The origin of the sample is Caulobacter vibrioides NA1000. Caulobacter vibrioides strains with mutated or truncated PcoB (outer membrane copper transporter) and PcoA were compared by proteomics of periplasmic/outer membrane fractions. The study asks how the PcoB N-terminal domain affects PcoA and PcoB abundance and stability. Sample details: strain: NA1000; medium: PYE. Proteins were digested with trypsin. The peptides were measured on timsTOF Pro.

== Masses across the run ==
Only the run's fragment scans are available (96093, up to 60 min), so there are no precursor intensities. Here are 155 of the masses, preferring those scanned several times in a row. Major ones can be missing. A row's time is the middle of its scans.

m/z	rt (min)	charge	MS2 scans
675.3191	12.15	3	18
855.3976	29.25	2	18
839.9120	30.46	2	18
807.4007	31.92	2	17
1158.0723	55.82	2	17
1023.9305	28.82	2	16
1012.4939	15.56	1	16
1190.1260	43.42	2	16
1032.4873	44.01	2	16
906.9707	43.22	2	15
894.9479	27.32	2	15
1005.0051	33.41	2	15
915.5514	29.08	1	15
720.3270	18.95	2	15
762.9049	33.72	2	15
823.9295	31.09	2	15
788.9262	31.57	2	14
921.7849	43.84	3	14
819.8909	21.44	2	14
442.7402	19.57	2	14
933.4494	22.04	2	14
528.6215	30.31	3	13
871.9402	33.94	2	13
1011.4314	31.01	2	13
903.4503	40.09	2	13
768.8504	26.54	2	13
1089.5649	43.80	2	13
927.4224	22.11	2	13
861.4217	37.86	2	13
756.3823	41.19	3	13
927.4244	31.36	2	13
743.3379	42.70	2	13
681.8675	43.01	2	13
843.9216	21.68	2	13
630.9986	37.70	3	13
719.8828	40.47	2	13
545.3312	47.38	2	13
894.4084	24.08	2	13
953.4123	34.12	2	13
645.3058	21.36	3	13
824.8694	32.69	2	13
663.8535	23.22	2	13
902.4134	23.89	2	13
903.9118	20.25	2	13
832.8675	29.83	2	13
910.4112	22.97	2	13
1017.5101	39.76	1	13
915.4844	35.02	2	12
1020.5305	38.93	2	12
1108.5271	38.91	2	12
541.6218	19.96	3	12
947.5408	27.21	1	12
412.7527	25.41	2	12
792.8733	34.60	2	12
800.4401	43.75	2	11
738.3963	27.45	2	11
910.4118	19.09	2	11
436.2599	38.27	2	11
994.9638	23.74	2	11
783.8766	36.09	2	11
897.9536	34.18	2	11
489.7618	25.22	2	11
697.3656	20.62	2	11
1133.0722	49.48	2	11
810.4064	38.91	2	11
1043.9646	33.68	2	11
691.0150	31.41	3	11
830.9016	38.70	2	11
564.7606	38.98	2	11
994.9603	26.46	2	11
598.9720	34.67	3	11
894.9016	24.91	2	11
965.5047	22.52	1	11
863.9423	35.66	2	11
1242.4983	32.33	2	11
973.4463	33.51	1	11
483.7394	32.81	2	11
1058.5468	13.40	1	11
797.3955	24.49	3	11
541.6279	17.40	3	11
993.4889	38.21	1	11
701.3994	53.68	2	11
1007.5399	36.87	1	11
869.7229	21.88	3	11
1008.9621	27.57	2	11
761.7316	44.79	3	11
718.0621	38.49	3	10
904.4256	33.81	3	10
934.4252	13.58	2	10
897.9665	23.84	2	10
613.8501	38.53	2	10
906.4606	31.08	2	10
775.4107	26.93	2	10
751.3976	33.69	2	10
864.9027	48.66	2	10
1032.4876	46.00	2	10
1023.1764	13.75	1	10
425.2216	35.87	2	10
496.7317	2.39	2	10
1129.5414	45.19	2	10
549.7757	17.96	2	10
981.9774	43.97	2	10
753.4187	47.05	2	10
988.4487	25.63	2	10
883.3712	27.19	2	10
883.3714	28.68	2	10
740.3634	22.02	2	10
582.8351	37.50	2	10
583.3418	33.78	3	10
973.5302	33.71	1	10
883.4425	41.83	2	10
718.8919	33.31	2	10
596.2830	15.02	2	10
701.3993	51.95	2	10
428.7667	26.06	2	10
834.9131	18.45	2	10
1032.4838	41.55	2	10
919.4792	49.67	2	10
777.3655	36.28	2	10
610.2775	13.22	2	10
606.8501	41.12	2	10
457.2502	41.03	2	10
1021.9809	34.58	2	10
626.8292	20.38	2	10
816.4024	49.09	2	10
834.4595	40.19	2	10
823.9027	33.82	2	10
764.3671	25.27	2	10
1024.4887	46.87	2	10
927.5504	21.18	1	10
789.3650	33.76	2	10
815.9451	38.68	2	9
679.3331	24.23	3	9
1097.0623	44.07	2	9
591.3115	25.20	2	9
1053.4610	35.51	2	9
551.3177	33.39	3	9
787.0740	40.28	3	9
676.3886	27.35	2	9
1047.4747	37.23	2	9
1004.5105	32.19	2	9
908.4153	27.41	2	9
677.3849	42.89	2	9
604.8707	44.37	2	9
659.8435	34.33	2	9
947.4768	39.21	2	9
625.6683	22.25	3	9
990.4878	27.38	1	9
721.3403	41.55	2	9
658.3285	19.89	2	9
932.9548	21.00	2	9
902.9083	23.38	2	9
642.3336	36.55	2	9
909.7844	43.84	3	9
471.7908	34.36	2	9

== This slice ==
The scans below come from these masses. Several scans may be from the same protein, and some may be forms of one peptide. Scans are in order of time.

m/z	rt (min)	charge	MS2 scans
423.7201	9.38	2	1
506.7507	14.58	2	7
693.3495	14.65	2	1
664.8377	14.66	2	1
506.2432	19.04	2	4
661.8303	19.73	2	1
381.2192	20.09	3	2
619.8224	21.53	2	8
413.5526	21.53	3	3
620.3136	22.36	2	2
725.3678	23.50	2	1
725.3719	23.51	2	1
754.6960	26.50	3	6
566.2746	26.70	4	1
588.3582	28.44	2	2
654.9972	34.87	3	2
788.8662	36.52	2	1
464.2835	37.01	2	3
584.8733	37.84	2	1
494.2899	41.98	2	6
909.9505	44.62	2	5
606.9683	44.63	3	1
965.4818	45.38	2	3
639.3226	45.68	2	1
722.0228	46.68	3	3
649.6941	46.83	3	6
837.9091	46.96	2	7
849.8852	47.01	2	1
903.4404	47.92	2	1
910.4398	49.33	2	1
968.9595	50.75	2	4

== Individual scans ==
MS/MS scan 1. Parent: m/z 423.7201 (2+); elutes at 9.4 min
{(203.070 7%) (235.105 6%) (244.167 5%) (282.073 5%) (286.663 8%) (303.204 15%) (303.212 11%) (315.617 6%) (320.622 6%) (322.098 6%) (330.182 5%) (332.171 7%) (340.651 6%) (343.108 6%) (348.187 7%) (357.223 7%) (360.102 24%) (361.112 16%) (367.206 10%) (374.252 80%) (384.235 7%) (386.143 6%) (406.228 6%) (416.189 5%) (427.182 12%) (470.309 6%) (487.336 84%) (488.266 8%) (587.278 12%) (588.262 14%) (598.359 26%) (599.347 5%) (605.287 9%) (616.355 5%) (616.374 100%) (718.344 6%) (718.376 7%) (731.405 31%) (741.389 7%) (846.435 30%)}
ID: DDELAKR - very high
Fragment ions: y5 = 616.374 | y4 = 487.336 | y3 = 374.252 | y6 = 731.405 | y5-H2O = 598.359 | b3 = 360.102 | y2 = 303.212 | y3-NH3 = 357.223 | a2 = 203.070 | y4-NH3 = 470.309 | y5-NH3 = 599.347 | y4++ = 244.167

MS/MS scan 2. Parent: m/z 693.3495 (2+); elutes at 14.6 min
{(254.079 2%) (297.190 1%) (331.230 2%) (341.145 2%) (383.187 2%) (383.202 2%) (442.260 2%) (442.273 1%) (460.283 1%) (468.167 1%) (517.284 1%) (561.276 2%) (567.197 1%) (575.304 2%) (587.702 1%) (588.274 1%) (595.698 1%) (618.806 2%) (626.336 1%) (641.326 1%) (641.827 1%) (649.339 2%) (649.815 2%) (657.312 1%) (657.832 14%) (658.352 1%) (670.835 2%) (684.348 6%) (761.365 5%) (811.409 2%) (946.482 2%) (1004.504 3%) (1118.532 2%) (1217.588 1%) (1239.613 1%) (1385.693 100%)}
ID: APVDGK[+57.0215]ADDELAK - moderate
Fragment ions: precursor = 1385.693 | y12++ = 657.832 | precursor-H2O++ = 684.348 | y7 = 761.365 | y10 = 1118.532 | b8 = 811.409 | y8 = 946.482 | b4 = 383.187 | y3 = 331.230 | y5 = 575.304 | y4-H2O = 442.260 | y4 = 460.283 | y11 = 1217.588

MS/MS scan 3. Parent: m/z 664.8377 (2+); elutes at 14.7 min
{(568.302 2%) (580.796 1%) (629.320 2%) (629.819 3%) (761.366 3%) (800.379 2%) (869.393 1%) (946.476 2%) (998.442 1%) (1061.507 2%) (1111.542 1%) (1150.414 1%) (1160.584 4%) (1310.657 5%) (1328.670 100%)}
ID: APVDGKADDELAK - very high
Fragment ions: precursor = 1328.670 | y11 = 1160.584 | y7 = 761.366 | y12++ M+1 = 629.819 | y10 = 1061.507 | y12++ = 629.320 | b6 = 568.302 | y9 = 946.476 | b10 = 998.442 | y11++ = 580.796 | b9 = 869.393 | b11 = 1111.542

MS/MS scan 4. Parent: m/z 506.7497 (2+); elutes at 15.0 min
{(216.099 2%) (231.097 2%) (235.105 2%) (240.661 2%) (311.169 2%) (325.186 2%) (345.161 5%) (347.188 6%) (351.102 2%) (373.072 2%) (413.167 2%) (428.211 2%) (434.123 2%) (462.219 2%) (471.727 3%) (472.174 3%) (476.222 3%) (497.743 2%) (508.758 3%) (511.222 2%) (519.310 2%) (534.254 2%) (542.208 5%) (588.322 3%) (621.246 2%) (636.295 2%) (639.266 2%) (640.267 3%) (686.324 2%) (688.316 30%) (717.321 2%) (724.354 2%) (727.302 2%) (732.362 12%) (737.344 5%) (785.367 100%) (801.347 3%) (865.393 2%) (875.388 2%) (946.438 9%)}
ID: GGLPPEDAEK - very high
Fragment ions: y7 = 785.367 | y6 = 688.316 | y3 = 347.188 | b8 = 737.344 | PEDAE internal = 542.208 | PEDA internal = 413.167 | y4 = 462.219 | precursor-H2O++ = 497.743 | b4 = 325.186

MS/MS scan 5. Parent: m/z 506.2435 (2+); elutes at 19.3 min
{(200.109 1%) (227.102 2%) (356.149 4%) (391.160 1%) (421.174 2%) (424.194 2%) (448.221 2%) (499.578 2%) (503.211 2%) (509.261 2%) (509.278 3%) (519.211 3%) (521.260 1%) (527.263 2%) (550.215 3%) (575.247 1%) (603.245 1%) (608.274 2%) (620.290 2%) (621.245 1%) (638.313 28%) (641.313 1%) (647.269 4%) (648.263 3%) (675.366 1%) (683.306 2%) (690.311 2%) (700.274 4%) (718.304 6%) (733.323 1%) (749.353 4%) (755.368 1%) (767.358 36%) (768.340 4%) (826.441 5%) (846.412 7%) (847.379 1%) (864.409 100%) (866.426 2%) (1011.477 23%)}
ID: FPEEYQAK - very high
Fragment ions: y7 = 864.409 | y6 = 767.358 | y5 = 638.313 | precursor = 1011.477 | PEEYQA internal = 718.304 | PEEYQ internal = 647.269 | y6-H2O = 749.353 | PEEY internal = 519.211 | EEYQ internal = 550.215 | b5-H2O = 648.263 | y4 = 509.278 | y7-NH3++ = 424.194 | b4 = 503.211 | PE internal = 227.102 | EYQ internal = 421.174

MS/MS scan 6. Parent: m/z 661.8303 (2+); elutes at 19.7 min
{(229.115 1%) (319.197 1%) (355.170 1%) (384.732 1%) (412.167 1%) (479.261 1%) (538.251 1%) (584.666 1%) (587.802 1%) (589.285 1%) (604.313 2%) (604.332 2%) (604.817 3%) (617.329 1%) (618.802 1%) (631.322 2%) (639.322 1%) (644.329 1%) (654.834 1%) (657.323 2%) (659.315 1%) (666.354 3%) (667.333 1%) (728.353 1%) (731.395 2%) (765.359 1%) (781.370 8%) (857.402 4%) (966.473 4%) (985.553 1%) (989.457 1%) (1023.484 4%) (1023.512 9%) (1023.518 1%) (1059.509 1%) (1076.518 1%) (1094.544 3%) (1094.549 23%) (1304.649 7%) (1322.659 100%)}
ID: DLAGK[+57.0215]DAEFATK - moderate
Fragment ions: precursor = 1322.659 | y10 = 1094.549 | y9 = 1023.512 | y7 = 781.370 | b8 = 857.402 | y8 = 966.473 | y6 = 666.354 | y11++ M+1 = 604.817 | y11++ = 604.313 | b6 = 657.323 | y10-H2O = 1076.518 | b10++ = 538.251 | b7 = 728.353 | b6-H2O = 639.322 | b2 = 229.115 | y3 = 319.197

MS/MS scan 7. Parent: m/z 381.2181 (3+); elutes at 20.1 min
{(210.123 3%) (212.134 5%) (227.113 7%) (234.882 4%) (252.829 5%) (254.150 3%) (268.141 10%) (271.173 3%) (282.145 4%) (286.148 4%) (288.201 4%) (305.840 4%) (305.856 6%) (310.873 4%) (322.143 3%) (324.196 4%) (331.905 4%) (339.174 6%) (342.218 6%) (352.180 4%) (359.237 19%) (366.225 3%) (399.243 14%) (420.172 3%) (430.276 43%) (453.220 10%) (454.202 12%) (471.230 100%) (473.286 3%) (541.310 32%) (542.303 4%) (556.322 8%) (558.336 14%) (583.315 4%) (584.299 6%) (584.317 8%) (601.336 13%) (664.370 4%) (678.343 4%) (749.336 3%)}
ID: QRADLQAALR - very high
Fragment ions: b4 = 471.230 | y4 = 430.276 | y5-NH3 = 541.310 | y3 = 359.237 | y5 = 558.336 | b4-NH3 = 454.202 | b2-NH3 = 268.141 | b4-H2O = 453.220 | a5 = 556.322 | b5 = 584.317 | b4-H2O++ = 227.113 | b3-NH3 = 339.174 | y3-NH3 = 342.218 | y2 = 288.201 | y2-NH3 = 271.173

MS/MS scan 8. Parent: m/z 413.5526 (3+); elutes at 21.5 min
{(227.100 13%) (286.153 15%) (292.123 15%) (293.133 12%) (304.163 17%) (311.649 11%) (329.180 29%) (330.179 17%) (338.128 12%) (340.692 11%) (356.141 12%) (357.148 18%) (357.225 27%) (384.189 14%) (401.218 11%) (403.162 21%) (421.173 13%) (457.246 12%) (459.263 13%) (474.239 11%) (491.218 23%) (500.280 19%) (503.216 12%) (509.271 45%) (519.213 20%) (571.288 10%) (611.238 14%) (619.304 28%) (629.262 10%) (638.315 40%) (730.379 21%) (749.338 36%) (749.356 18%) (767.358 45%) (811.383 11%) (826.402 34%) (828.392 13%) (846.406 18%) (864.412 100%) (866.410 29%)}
Against scan 5, this peptide measures about 227.16 Da heavier. The peaks in common include that scan's y4, y5, y6 and y7. Shifted by that mass: that scan's b4 to 730.379 (b6 here).
ID: VKFPEEYQAK - high
Fragment ions: y7 = 864.412 | y6 = 767.358 | y4 = 509.271 | y5 = 638.315 | y3-NH3 = 329.180 | b3-H2O = 357.225 | b6 = 730.379 | EYQ-H2O internal = 403.162 | PEEY internal = 519.213 | y7-H2O = 846.406 | EYQ internal = 421.173 | FPEE internal = 503.216

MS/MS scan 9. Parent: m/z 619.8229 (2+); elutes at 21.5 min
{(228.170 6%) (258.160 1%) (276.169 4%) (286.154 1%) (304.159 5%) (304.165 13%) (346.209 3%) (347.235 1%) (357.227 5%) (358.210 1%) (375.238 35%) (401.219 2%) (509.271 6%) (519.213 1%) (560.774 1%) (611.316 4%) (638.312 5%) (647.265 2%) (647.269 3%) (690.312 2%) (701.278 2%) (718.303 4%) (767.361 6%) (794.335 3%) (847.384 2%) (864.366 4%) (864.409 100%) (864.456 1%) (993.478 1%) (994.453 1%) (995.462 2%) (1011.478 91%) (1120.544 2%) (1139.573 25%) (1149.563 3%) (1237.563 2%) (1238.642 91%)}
Same neutral mass as scan 8, in a different charge state and at about the same time. Shared peaks include scan 8's y4, y5, y6 and y7.
ID: VKFPEEYQAK - very high
Fragment ions: y7 = 864.409 | y8 = 1011.478 | precursor = 1238.642 | b3 = 375.238 | y9 = 1139.573 | y6 = 767.361 | b2 = 228.170 | y4 = 509.271 | b3-H2O = 357.227 | y5 = 638.312 | PEEYQA internal = 718.303 | precursor-NH3++ = 611.316 | KF internal = 276.169 | y3 = 346.209 | y7-NH3 = 847.384 | PEEYQ internal = 647.265 | y8-NH3 = 994.453 | b3-NH3 = 358.210

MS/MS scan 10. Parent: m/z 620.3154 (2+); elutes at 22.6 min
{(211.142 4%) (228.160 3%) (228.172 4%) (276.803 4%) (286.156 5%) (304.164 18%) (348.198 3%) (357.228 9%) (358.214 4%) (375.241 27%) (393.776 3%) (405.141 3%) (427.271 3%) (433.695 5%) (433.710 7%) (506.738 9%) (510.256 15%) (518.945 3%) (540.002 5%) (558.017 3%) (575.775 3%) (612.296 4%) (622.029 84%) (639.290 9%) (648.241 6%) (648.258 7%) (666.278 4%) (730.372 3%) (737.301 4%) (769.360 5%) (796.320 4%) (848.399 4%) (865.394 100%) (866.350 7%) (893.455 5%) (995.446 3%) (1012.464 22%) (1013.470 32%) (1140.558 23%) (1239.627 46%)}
Compared with scan 8, the neutral mass is about 0.98 Da heavier. Shared peaks include that scan's b6. Moved by the same mass: scan 8's y4 to 510.256, y5 to 639.290, y7 to 865.394.
ID: VKFPEEYQ[+0.9840]AK - high
Fragment ions: y7 = 865.394 | precursor = 1239.627 | b3 = 375.241 | y9 = 1140.558 | y8 = 1012.464 | y4 = 510.256 | b3-H2O = 357.228 | y5 = 639.290 | y8++ = 506.738 | b7 = 893.455 | b2 = 228.172 | b3-NH3 = 358.214 | b2-NH3 = 211.142 | y8-NH3 = 995.446 | b6 = 730.372

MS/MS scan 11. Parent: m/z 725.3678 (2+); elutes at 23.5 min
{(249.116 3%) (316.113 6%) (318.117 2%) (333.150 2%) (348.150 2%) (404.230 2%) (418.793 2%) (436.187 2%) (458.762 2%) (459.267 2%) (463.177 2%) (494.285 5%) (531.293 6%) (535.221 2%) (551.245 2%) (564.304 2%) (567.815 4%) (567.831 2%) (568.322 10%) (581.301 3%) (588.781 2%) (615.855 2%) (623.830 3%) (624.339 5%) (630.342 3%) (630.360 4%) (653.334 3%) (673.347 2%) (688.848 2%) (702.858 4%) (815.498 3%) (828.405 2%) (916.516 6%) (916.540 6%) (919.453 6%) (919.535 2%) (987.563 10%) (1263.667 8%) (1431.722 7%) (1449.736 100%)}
ID: DAEFATK[+57.0215]VQEVR - moderate
Fragment ions: precursor = 1449.736 | y8 = 987.563 | y10 = 1263.667 | b8 = 919.453 | y4 = 531.293 | b3 = 316.113 | y7 = 916.516 | y8++ = 494.285 | y5 = 630.360 | y9++ = 567.815 | y10-NH3++ = 623.830 | y7++ = 458.762 | y7++ M+1 = 459.267 | b4 = 463.177 | b10++ = 588.781

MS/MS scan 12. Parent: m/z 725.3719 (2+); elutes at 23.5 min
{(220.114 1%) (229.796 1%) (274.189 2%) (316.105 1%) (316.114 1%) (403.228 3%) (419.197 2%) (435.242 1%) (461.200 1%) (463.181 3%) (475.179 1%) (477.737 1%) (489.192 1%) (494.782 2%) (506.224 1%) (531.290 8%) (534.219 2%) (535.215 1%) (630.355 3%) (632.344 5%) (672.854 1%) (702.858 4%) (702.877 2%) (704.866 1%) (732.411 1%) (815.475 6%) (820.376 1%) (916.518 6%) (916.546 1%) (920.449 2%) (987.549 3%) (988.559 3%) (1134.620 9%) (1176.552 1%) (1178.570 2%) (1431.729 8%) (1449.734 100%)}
ID: DAEFATK[+57.0215]VQEVR - high
Fragment ions: precursor = 1449.734 | y9 = 1134.620 | y4 = 531.290 | y7 = 916.518 | y6 = 815.475 | y10++ = 632.344 | y8 M+1 = 988.559 | b4 = 463.181 | y5 = 630.355 | y8 = 987.549 | y3 = 403.228 | y2 = 274.189 | b5 = 534.219 | a5 = 506.224 | b3 = 316.114 | b7 = 820.376 | b10 = 1176.552

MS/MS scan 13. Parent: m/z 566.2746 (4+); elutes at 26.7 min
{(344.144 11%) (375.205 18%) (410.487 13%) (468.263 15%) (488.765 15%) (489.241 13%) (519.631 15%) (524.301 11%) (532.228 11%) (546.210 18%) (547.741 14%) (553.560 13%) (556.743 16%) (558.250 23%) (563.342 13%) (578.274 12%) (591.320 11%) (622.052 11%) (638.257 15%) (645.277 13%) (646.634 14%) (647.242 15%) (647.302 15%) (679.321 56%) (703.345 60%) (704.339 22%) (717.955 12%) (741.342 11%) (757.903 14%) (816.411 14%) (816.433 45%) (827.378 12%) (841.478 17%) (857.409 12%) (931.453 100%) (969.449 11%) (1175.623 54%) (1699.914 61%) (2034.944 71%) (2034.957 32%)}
ID: GGLPPEDAEKTEDQLKDEYK - low
Fragment ions: y17 = 2034.944 | y16+++ = 646.634 | b10-NH3++ = 489.241 | y16++ = 969.449
Probable second peptide in the scan: SDDLDVNPMK [z=2] - y3 = 375.205 | b6 = 645.277 | y6 = 703.345 | y7 = 816.433 | y8 = 931.453

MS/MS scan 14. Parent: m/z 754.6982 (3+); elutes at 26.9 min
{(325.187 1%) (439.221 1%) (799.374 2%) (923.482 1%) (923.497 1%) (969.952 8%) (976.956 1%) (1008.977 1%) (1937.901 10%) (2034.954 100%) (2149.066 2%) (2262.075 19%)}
Against scan 4, the neutral mass is about 1249.59 Da heavier. The peaks in common include that scan's b4. Shifted by that mass: that scan's y6 to 1937.901 (y16 here), y7 to 2034.954 (y17 here).
ID: GGLPPEDAEKTEDQLKDEYK - high
Fragment ions: y17 = 2034.954 | precursor = 2262.075 | y16 = 1937.901 | y3 = 439.221 | y7 = 923.482 | y17-H2O++ = 1008.977 | b4 = 325.187 | b18++ = 976.956

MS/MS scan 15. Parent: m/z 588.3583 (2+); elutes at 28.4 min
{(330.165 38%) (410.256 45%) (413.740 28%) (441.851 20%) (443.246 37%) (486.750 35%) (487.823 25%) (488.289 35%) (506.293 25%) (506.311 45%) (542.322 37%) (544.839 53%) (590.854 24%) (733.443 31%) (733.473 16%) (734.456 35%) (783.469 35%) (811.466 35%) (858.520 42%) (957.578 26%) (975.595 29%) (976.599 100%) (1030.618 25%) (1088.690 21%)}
ID: SIELVKPVYK - very high
Fragment ions: y9++ = 544.839 | b3 = 330.165 | b4 = 443.246 | b5 = 542.322 | y8++ = 488.289 | y8 = 975.595 | y8-H2O = 957.578 | y4 = 506.293 | y9 = 1088.690 | y6 = 733.473

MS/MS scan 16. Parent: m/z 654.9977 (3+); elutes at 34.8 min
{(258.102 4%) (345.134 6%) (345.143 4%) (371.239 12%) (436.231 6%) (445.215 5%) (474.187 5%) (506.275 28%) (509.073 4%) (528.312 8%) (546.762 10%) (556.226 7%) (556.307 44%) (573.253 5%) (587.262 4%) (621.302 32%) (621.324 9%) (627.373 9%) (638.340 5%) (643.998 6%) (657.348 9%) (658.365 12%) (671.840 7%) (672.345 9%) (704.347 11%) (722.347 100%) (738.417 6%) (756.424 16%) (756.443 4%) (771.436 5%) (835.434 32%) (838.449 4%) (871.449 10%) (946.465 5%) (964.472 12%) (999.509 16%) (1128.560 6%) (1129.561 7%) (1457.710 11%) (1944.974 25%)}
ID: KNDVVVTDQELTDAIM[+15.9949]R - very high
Fragment ions: y6 = 722.347 | b5 = 556.307 | y7 = 835.434 | y5 = 621.302 | y4 = 506.275 | b7 = 756.424 | b9 = 999.509 | y3-CH4SO = 371.239 | y8 = 964.472 | y12++ = 704.347 | b13 = 1457.710 | y9++ = 546.762 | b8 = 871.449 | y12-CH4SO++ = 672.345 | b11++ = 621.324 | a5 = 528.312 | b12++ = 671.840 | b10 M+1 = 1129.561 | b7-H2O = 738.417 | b8++ = 436.231 | b10 = 1128.560 | y8-H2O = 946.465 | y7-CH4SO = 771.436 | b6-NH3 = 638.340

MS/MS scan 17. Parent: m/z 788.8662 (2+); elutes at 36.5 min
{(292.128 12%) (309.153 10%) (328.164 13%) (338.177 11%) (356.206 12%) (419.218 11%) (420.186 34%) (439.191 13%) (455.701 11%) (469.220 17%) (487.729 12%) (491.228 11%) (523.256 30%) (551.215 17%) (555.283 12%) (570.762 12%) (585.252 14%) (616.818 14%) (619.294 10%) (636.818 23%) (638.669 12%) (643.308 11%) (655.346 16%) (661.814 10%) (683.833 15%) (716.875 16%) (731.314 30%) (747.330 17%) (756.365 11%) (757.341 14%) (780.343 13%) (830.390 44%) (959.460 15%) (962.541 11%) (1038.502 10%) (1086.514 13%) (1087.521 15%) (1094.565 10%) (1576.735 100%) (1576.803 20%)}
ID: YGAQAQQVFDMYR - very high
Fragment ions: y6 = 830.390 | b4 = 420.186 | y5 = 731.314 | b7 = 747.330 | y3 = 469.220 | y8 M+1 = 1087.521 | y8 = 1086.514 | precursor-NH3++ = 780.343 | b3 = 292.128 | y9-NH3++ = 570.762 | y10++ = 643.308 | b5 = 491.228 | y2 = 338.177 | b6 = 619.294

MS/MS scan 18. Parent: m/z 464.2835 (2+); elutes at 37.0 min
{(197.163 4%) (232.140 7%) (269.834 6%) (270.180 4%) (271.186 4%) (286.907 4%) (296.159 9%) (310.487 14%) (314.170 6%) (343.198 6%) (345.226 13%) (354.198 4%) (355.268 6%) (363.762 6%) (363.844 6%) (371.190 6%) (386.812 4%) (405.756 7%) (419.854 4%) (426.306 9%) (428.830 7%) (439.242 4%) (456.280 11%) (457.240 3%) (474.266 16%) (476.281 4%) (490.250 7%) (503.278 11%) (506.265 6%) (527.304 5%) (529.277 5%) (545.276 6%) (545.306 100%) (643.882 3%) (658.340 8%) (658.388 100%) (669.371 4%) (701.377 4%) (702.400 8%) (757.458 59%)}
ID: GLVLAEIGR - very high
Fragment ions: y5 = 545.306 | y6 = 658.388 | y7 = 757.458 | y4 = 474.266 | y3 = 345.226 | LAE-H2O internal = 296.159 | y2 = 232.140 | LAE internal = 314.170 | AEIG internal = 371.190 | b3 = 270.180 | y4-NH3 = 457.240

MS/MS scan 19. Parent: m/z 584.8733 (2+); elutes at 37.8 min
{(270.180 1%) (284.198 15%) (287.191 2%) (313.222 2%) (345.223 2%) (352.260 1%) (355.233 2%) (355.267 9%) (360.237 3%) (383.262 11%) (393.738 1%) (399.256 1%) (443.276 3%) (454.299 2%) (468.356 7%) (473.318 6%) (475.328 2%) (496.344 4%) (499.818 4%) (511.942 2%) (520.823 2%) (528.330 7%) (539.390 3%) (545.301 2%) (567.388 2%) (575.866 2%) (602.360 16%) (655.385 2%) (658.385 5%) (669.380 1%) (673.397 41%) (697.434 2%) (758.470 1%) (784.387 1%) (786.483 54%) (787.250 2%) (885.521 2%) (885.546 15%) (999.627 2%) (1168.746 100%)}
ID: LGLVLAEIGRK - very high
Fragment ions: y7 = 786.483 | y6 = 673.397 | y5 = 602.360 | y8 = 885.546 | b3 = 284.198 | b4 = 383.262 | a4 = 355.267 | y10++ = 528.330 | a5 = 468.356 | y4 = 473.318 | y9++ = 499.818 | b5 = 496.344 | y8++ = 443.276 | y3 = 360.237 | a6 = 539.390 | precursor-H2O++ = 575.866 | b6 = 567.388 | y6-H2O = 655.385 | GLV internal = 270.180 | y7++ = 393.738

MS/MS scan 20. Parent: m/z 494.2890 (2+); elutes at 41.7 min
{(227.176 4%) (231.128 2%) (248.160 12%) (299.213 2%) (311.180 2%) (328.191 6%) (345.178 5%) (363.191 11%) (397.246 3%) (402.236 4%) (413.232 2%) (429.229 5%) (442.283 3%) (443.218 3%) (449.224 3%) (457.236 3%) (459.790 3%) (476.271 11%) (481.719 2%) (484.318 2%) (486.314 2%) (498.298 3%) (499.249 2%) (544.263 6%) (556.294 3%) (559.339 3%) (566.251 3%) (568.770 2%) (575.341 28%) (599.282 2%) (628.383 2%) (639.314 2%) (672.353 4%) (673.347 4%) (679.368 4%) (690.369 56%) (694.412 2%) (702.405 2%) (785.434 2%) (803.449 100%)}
ID: ALLDVLDTK - very high
Fragment ions: y7 = 803.449 | y6 = 690.369 | y5 = 575.341 | y2 = 248.160 | y3 = 363.191 | y4 = 476.271 | y3-H2O = 345.178 | y6-H2O = 672.353 | LL internal = 227.176 | y6-NH3 = 673.347 | y7++ = 402.236 | y7-H2O = 785.434 | b4 = 413.232

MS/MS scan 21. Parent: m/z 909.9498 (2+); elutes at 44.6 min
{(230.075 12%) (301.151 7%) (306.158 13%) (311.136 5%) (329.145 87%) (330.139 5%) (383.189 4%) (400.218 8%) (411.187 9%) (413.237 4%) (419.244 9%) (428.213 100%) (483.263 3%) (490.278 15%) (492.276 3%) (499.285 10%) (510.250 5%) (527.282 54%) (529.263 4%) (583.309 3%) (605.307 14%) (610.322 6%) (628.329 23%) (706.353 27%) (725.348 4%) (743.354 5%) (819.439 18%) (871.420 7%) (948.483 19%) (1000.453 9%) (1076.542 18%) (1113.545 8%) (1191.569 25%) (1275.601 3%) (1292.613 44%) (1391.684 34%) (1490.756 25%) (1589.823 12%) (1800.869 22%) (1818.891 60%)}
ID: NDVVVTDQELTDAIMR - very high
Fragment ions: b4 = 428.213 | b3 = 329.145 | precursor = 1818.891 | b5 = 527.282 | y11 = 1292.613 | y12 = 1391.684 | y6 = 706.353 | y13 = 1490.756 | y10 = 1191.569 | b6 = 628.329 | y8 = 948.483 | y9 = 1076.542 | y7 = 819.439 | y4 = 490.278 | y5 = 605.307 | y2 = 306.158 | b2 = 230.075 | y14 = 1589.823 | a5 = 499.285 | y3 = 419.244 | b9 = 1000.453 | b4-NH3 = 411.187 | a4 = 400.218 | b10 = 1113.545 | a3 = 301.151 | b8 = 871.420 | b6-H2O = 610.322 | b5-NH3 = 510.250 | b7 = 743.354 | b3-H2O = 311.136 | b7-H2O = 725.348 | DVVV internal = 413.237 | y11-NH3 = 1275.601

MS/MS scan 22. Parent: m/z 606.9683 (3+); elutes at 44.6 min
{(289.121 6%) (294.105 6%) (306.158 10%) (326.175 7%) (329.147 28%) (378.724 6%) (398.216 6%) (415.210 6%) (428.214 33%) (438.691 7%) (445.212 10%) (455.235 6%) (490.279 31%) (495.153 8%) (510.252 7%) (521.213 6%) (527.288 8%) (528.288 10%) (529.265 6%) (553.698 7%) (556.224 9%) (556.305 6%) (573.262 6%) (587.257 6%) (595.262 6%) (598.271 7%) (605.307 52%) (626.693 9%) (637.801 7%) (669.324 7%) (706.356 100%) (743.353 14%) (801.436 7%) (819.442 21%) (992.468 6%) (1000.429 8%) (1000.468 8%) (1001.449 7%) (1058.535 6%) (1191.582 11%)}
The same neutral mass as scan 21, at another charge and at about the same time. The peaks in common include that scan's b7, b9, y2, y4, y5, y6, y7 and y10.
ID: NDVVVTDQELTDAIMR - very high
Fragment ions: y6 = 706.356 | y5 = 605.307 | b4 = 428.214 | y4 = 490.279 | b3 = 329.147 | y7 = 819.442 | b7 = 743.353 | y10 = 1191.582 | y2 = 306.158 | b5 = 527.288 | b9 = 1000.468 | y11-H2O++ = 637.801 | b5-NH3 = 510.252 | y7-H2O = 801.436 | y9-H2O = 1058.535

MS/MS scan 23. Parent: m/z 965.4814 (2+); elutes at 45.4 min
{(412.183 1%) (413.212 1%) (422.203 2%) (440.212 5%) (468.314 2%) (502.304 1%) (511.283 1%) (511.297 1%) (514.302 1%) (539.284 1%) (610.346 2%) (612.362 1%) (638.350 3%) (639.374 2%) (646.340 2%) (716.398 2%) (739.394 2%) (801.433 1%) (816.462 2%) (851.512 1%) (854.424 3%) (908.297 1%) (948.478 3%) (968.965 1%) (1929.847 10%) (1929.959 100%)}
ID: KN[-17.0265]DVVVTDQELTDAIMR - very low
Fragment ions: precursor = 1929.959 | b4 = 440.212 | y8 = 948.478 | b8 = 854.424 | b6 = 638.350 | b7 = 739.394 | b4-H2O = 422.203 | y7-H2O = 801.433 | b5 = 539.284 | a5 = 511.283

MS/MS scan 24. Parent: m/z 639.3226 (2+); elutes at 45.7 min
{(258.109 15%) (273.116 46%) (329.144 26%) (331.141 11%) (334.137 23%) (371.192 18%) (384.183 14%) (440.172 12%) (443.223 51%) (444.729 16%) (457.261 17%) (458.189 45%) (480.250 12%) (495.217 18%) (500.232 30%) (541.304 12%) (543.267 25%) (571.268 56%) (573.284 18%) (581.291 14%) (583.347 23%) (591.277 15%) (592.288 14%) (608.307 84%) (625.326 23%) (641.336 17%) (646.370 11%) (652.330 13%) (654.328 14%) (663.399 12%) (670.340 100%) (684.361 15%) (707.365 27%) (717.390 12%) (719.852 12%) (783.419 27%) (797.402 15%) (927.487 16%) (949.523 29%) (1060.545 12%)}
ID: AEGAELVLGSGQF - very high
Fragment ions: b7 = 670.340 | y6 = 608.307 | b6 = 571.268 | SGQ internal = 273.116 | b5 = 458.189 | b8 = 783.419 | y7 = 707.365 | b4 = 329.144 | y3-NH3 = 334.137 | GAEL internal = 371.192 | y5 = 495.217 | b10 = 927.487 | b3 = 258.109 | y6-NH3 = 591.277 | b7-H2O = 652.330 | y11-NH3 = 1060.545 | b5-H2O = 440.172

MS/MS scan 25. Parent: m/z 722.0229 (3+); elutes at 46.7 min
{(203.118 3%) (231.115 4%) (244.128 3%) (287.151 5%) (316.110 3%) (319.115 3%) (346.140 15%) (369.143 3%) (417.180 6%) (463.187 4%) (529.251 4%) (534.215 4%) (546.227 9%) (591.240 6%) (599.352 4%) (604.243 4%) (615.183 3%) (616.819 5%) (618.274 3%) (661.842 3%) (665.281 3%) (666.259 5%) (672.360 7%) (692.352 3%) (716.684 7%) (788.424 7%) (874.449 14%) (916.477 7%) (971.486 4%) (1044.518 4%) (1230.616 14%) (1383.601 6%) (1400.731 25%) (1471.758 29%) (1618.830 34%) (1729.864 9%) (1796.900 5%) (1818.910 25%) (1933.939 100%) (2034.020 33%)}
ID: MVDAEFAGIWQQVEADKAR - very high
Fragment ions: y17 = 1933.939 | y14 = 1618.830 | y13 = 1471.758 | y16 = 1818.910 | y12 = 1400.731 | b3 = 346.140 | y10 = 1230.616 | y15++ = 874.449 | b5 = 546.227 | y15-H2O = 1729.864 | y11++ = 672.360 | y7 = 788.424 | y8 = 916.477 | b4 = 417.180 | b2 = 231.115 | a2 = 203.118 | y12-NH3++ = 692.352 | DK internal = 244.128

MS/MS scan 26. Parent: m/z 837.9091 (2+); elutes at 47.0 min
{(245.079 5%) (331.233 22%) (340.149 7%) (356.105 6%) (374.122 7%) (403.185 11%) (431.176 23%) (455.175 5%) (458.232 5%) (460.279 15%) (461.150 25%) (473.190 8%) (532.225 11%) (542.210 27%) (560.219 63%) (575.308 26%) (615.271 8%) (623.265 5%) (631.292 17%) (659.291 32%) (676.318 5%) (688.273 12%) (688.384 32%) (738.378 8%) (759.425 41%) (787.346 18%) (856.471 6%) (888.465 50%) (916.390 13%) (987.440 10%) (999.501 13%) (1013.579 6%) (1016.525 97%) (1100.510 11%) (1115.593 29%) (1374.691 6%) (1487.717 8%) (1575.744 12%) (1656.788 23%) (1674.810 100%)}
ID: VSDEEVQEALDELAK - very high
Fragment ions: precursor = 1674.810 | y9 = 1016.525 | b5 = 560.219 | y8 = 888.465 | y7 = 759.425 | y6 = 688.384 | b6 = 659.291 | y10 = 1115.593 | b5-H2O = 542.210 | y5 = 575.308 | SDEE internal = 461.150 | b4 = 431.176 | y3 = 331.233 | b7 = 787.346 | a6 = 631.292 | y4 = 460.279 | b8 = 916.390 | y9-NH3 = 999.501 | y14 = 1575.744 | a5 = 532.225 | b10 = 1100.510 | a4 = 403.185 | b9 = 987.440 | DEEV internal = 473.190 | DEE internal = 374.122 | DE internal = 245.079

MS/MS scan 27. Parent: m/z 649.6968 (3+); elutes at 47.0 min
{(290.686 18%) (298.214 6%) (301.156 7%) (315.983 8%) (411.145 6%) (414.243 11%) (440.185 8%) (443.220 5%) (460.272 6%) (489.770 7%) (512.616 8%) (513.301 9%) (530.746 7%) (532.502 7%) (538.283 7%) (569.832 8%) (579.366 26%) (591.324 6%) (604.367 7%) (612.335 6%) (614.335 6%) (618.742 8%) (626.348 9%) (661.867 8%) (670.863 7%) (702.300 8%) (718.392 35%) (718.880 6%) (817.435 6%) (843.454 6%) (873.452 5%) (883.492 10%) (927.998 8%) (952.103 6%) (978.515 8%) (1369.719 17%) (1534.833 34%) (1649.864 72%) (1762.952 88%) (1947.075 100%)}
Against scan 20, this peptide measures about 959.51 Da heavier. Shifted by that mass: that scan's y5 to 1534.833 (y13 here), y6 to 1649.864 (y14 here), y7 to 1762.952 (y15 here).
ID: ALLDVLDTKHDFPLPPR - high
Fragment ions: precursor = 1947.075 | y15 = 1762.952 | y14 = 1649.864 | y12++ = 718.392 | y13 = 1534.833 | y5 = 579.366 | y8 = 978.515 | y8++ = 489.770 | b3 = 298.214 | y15-NH3++ = 873.452

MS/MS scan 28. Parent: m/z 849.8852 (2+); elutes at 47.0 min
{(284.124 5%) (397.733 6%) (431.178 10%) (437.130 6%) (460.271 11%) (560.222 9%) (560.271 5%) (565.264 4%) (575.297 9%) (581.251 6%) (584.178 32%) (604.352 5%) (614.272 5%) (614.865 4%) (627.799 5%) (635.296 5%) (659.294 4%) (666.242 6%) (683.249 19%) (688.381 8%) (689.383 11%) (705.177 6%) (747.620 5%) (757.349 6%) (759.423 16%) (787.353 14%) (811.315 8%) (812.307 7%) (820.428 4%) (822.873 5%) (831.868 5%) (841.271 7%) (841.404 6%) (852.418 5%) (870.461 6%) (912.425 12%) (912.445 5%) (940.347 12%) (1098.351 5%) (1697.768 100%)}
Against scan 26, the neutral mass is about 23.95 Da heavier. Recurring here: that scan's b4, y4, y5, y6 and y7. Shifted by that mass: that scan's b5 to 584.178, b6 to 683.249, b7 to 811.315, b8 to 940.347.
ID: VSDEEVQEALDELAK with an aluminium ion in place of three protons (+23.958 Da); the site is not settled - high
Fragment ions: b5 = 584.178 | b6 = 683.249 | y7 = 759.423 | b8 = 940.347 | y4 = 460.271 | b4 = 431.178 | y5 = 575.297 | y6 = 688.381 | b7 = 811.315 | y8-H2O = 870.461 | b3-H2O = 284.124

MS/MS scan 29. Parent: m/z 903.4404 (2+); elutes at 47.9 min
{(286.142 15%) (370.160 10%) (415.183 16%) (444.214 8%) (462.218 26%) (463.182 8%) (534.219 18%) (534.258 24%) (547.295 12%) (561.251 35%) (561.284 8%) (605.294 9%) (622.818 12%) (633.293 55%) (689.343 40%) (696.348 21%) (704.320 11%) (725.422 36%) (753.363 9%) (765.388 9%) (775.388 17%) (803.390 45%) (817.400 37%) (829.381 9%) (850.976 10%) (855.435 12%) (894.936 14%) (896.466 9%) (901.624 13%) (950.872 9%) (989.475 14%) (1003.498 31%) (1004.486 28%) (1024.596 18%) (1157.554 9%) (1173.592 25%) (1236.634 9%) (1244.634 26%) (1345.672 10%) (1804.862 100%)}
ID: VDAEFAGIWQQVEADK - very high
Fragment ions: b6 = 633.293 | b8 = 803.390 | y6 = 689.343 | y7 = 817.400 | y8 = 1003.498 | y4 = 462.218 | y11 = 1244.634 | y10 = 1173.592 | y12++ = 696.348 | b4 = 415.183 | b3 = 286.142 | precursor-NH3++ = 894.936 | b9 = 989.475 | y11++ = 622.818 | a6 = 605.294 | y5 = 561.284 | y4-H2O = 444.214 | DAEF internal = 463.182

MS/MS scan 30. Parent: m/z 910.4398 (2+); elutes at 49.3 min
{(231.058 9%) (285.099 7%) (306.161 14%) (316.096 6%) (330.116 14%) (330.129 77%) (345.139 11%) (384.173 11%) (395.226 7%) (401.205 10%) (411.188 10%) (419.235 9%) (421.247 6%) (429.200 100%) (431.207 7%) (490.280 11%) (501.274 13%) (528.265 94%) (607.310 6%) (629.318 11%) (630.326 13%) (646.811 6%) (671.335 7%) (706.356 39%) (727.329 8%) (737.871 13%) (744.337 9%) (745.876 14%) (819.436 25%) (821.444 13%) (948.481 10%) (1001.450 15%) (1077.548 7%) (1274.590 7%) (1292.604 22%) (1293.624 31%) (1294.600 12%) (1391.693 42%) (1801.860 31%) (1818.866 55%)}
Against scan 21, this peptide measures about 0.98 Da heavier. The peaks in common include that scan's y2, y4, y6, y7, y8, y11 and y12. Shifted by that mass: that scan's b2 to 231.058, b3 to 330.129, b4 to 429.200, b5 to 528.265, b6 to 629.318.
ID: N[+0.9840]DVVVTDQELTDAIMR - very high
Fragment ions: b4 = 429.200 | b5 = 528.265 | b3 = 330.129 | y12 = 1391.693 | y6 = 706.356 | y7 = 819.436 | y11 = 1292.604 | b9 = 1001.450 | y13++ = 745.876 | y2 = 306.161 | y4 = 490.280 | TDQ internal = 345.139 | b6 = 629.318 | b4-H2O = 411.188 | a4 = 401.205 | y8 = 948.481 | b7 = 744.337 | b2 = 231.058 | y11-H2O = 1274.590 | y11++ = 646.811

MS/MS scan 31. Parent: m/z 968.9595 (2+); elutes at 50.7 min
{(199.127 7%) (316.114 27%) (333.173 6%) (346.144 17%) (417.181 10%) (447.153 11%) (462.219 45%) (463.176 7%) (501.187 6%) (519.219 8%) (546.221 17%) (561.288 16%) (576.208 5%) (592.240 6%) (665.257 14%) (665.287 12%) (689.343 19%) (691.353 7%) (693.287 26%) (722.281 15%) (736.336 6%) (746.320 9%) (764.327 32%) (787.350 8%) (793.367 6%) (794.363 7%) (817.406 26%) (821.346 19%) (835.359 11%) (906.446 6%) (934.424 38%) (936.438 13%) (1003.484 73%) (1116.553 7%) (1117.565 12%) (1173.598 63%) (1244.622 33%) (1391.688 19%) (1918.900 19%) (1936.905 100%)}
Relative to scan 29, this peptide measures about 131.04 Da heavier. Shared peaks include that scan's y4, y5, y6, y7, y8, y10 and y11. Shifted by that mass: scan 29's b3 to 417.181 (b4 here), b4 to 546.221 (b5 here), b6 to 764.327 (b7 here), b8 to 934.424 (b9 here).
ID: MVDAEFAGIWQQVEADK - very high
Fragment ions: precursor = 1936.905 | y8 = 1003.484 | y10 = 1173.598 | y4 = 462.219 | b9 = 934.424 | y11 = 1244.622 | b7 = 764.327 | DAE internal = 316.114 | y7 = 817.406 | b6 = 693.287 | y12 = 1391.688 | b8 = 821.346 | y6 = 689.343 | b3 = 346.144 | b5 = 546.221 | y5 = 561.288 | b4 = 417.181 | b7-H2O = 746.320 | y9 = 1116.553 | a7 = 736.336 | y3 = 333.173

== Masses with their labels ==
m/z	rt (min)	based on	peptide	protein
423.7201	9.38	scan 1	DDELAKR	tig
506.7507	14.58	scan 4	GGLPPEDAEK	tig
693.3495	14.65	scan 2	APVDGK[+57.0215]ADDELAK (uncertain)	tig, if the peptide is right
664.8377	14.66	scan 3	APVDGKADDELAK	tig
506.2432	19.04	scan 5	FPEEYQAK	tig
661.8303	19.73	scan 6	DLAGK[+57.0215]DAEFATK (uncertain)	tig, if the peptide is right
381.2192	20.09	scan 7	QRADLQAALR	tig
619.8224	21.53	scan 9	VKFPEEYQAK	tig
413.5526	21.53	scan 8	VKFPEEYQAK	tig
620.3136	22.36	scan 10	VKFPEEYQ[+0.9840]AK	tig
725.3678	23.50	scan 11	DAEFATK[+57.0215]VQEVR (uncertain)	tig, if the peptide is right
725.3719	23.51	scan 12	DAEFATK[+57.0215]VQEVR	tig
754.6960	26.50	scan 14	GGLPPEDAEKTEDQLKDEYK	tig
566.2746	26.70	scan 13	GGLPPEDAEKTEDQLKDEYK (uncertain)	tig, if the peptide is right
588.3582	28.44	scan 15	SIELVKPVYK	tig
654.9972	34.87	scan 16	KNDVVVTDQELTDAIM[+15.9949]R	tig
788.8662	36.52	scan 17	YGAQAQQVFDMYR	tig
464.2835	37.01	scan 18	GLVLAEIGR	tig
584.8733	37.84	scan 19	LGLVLAEIGRK	tig
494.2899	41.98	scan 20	ALLDVLDTK	tig
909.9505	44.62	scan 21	NDVVVTDQELTDAIMR	tig
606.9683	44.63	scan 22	NDVVVTDQELTDAIMR	tig
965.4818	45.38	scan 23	KN[-17.0265]DVVVTDQELTDAIMR (only a guess)	tig, if the peptide is right
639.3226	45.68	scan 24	AEGAELVLGSGQF	tig
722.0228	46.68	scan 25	MVDAEFAGIWQQVEADKAR	tig
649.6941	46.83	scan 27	ALLDVLDTKHDFPLPPR	tig
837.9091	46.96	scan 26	VSDEEVQEALDELAK	tig
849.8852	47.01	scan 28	VSDEEVQEALDELAK and an aluminium ion in place of three protons (+23.958 Da), position not fixed by the fragments	tig
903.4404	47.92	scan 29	VDAEFAGIWQQVEADK	tig
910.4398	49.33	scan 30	N[+0.9840]DVVVTDQELTDAIMR	tig
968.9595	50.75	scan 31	MVDAEFAGIWQQVEADK	tig

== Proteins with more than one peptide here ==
- Scans 1, 3, 4, 5, 7, 8, 9, 10, 12, 14, 15, 16, 17, 18, 19, 20, 21, 22, 24, 25, 26, 27, 28, 29, 30 and 31: 21 peptides of Trigger factor (tig, B8GX17). These scans cover residues 127-151, 190-202, 223-232, 238-263, 295-350, 359-385 and 390-412 of its 452 residues. Scans 2, 6, 11, 13 and 23 may belong here too.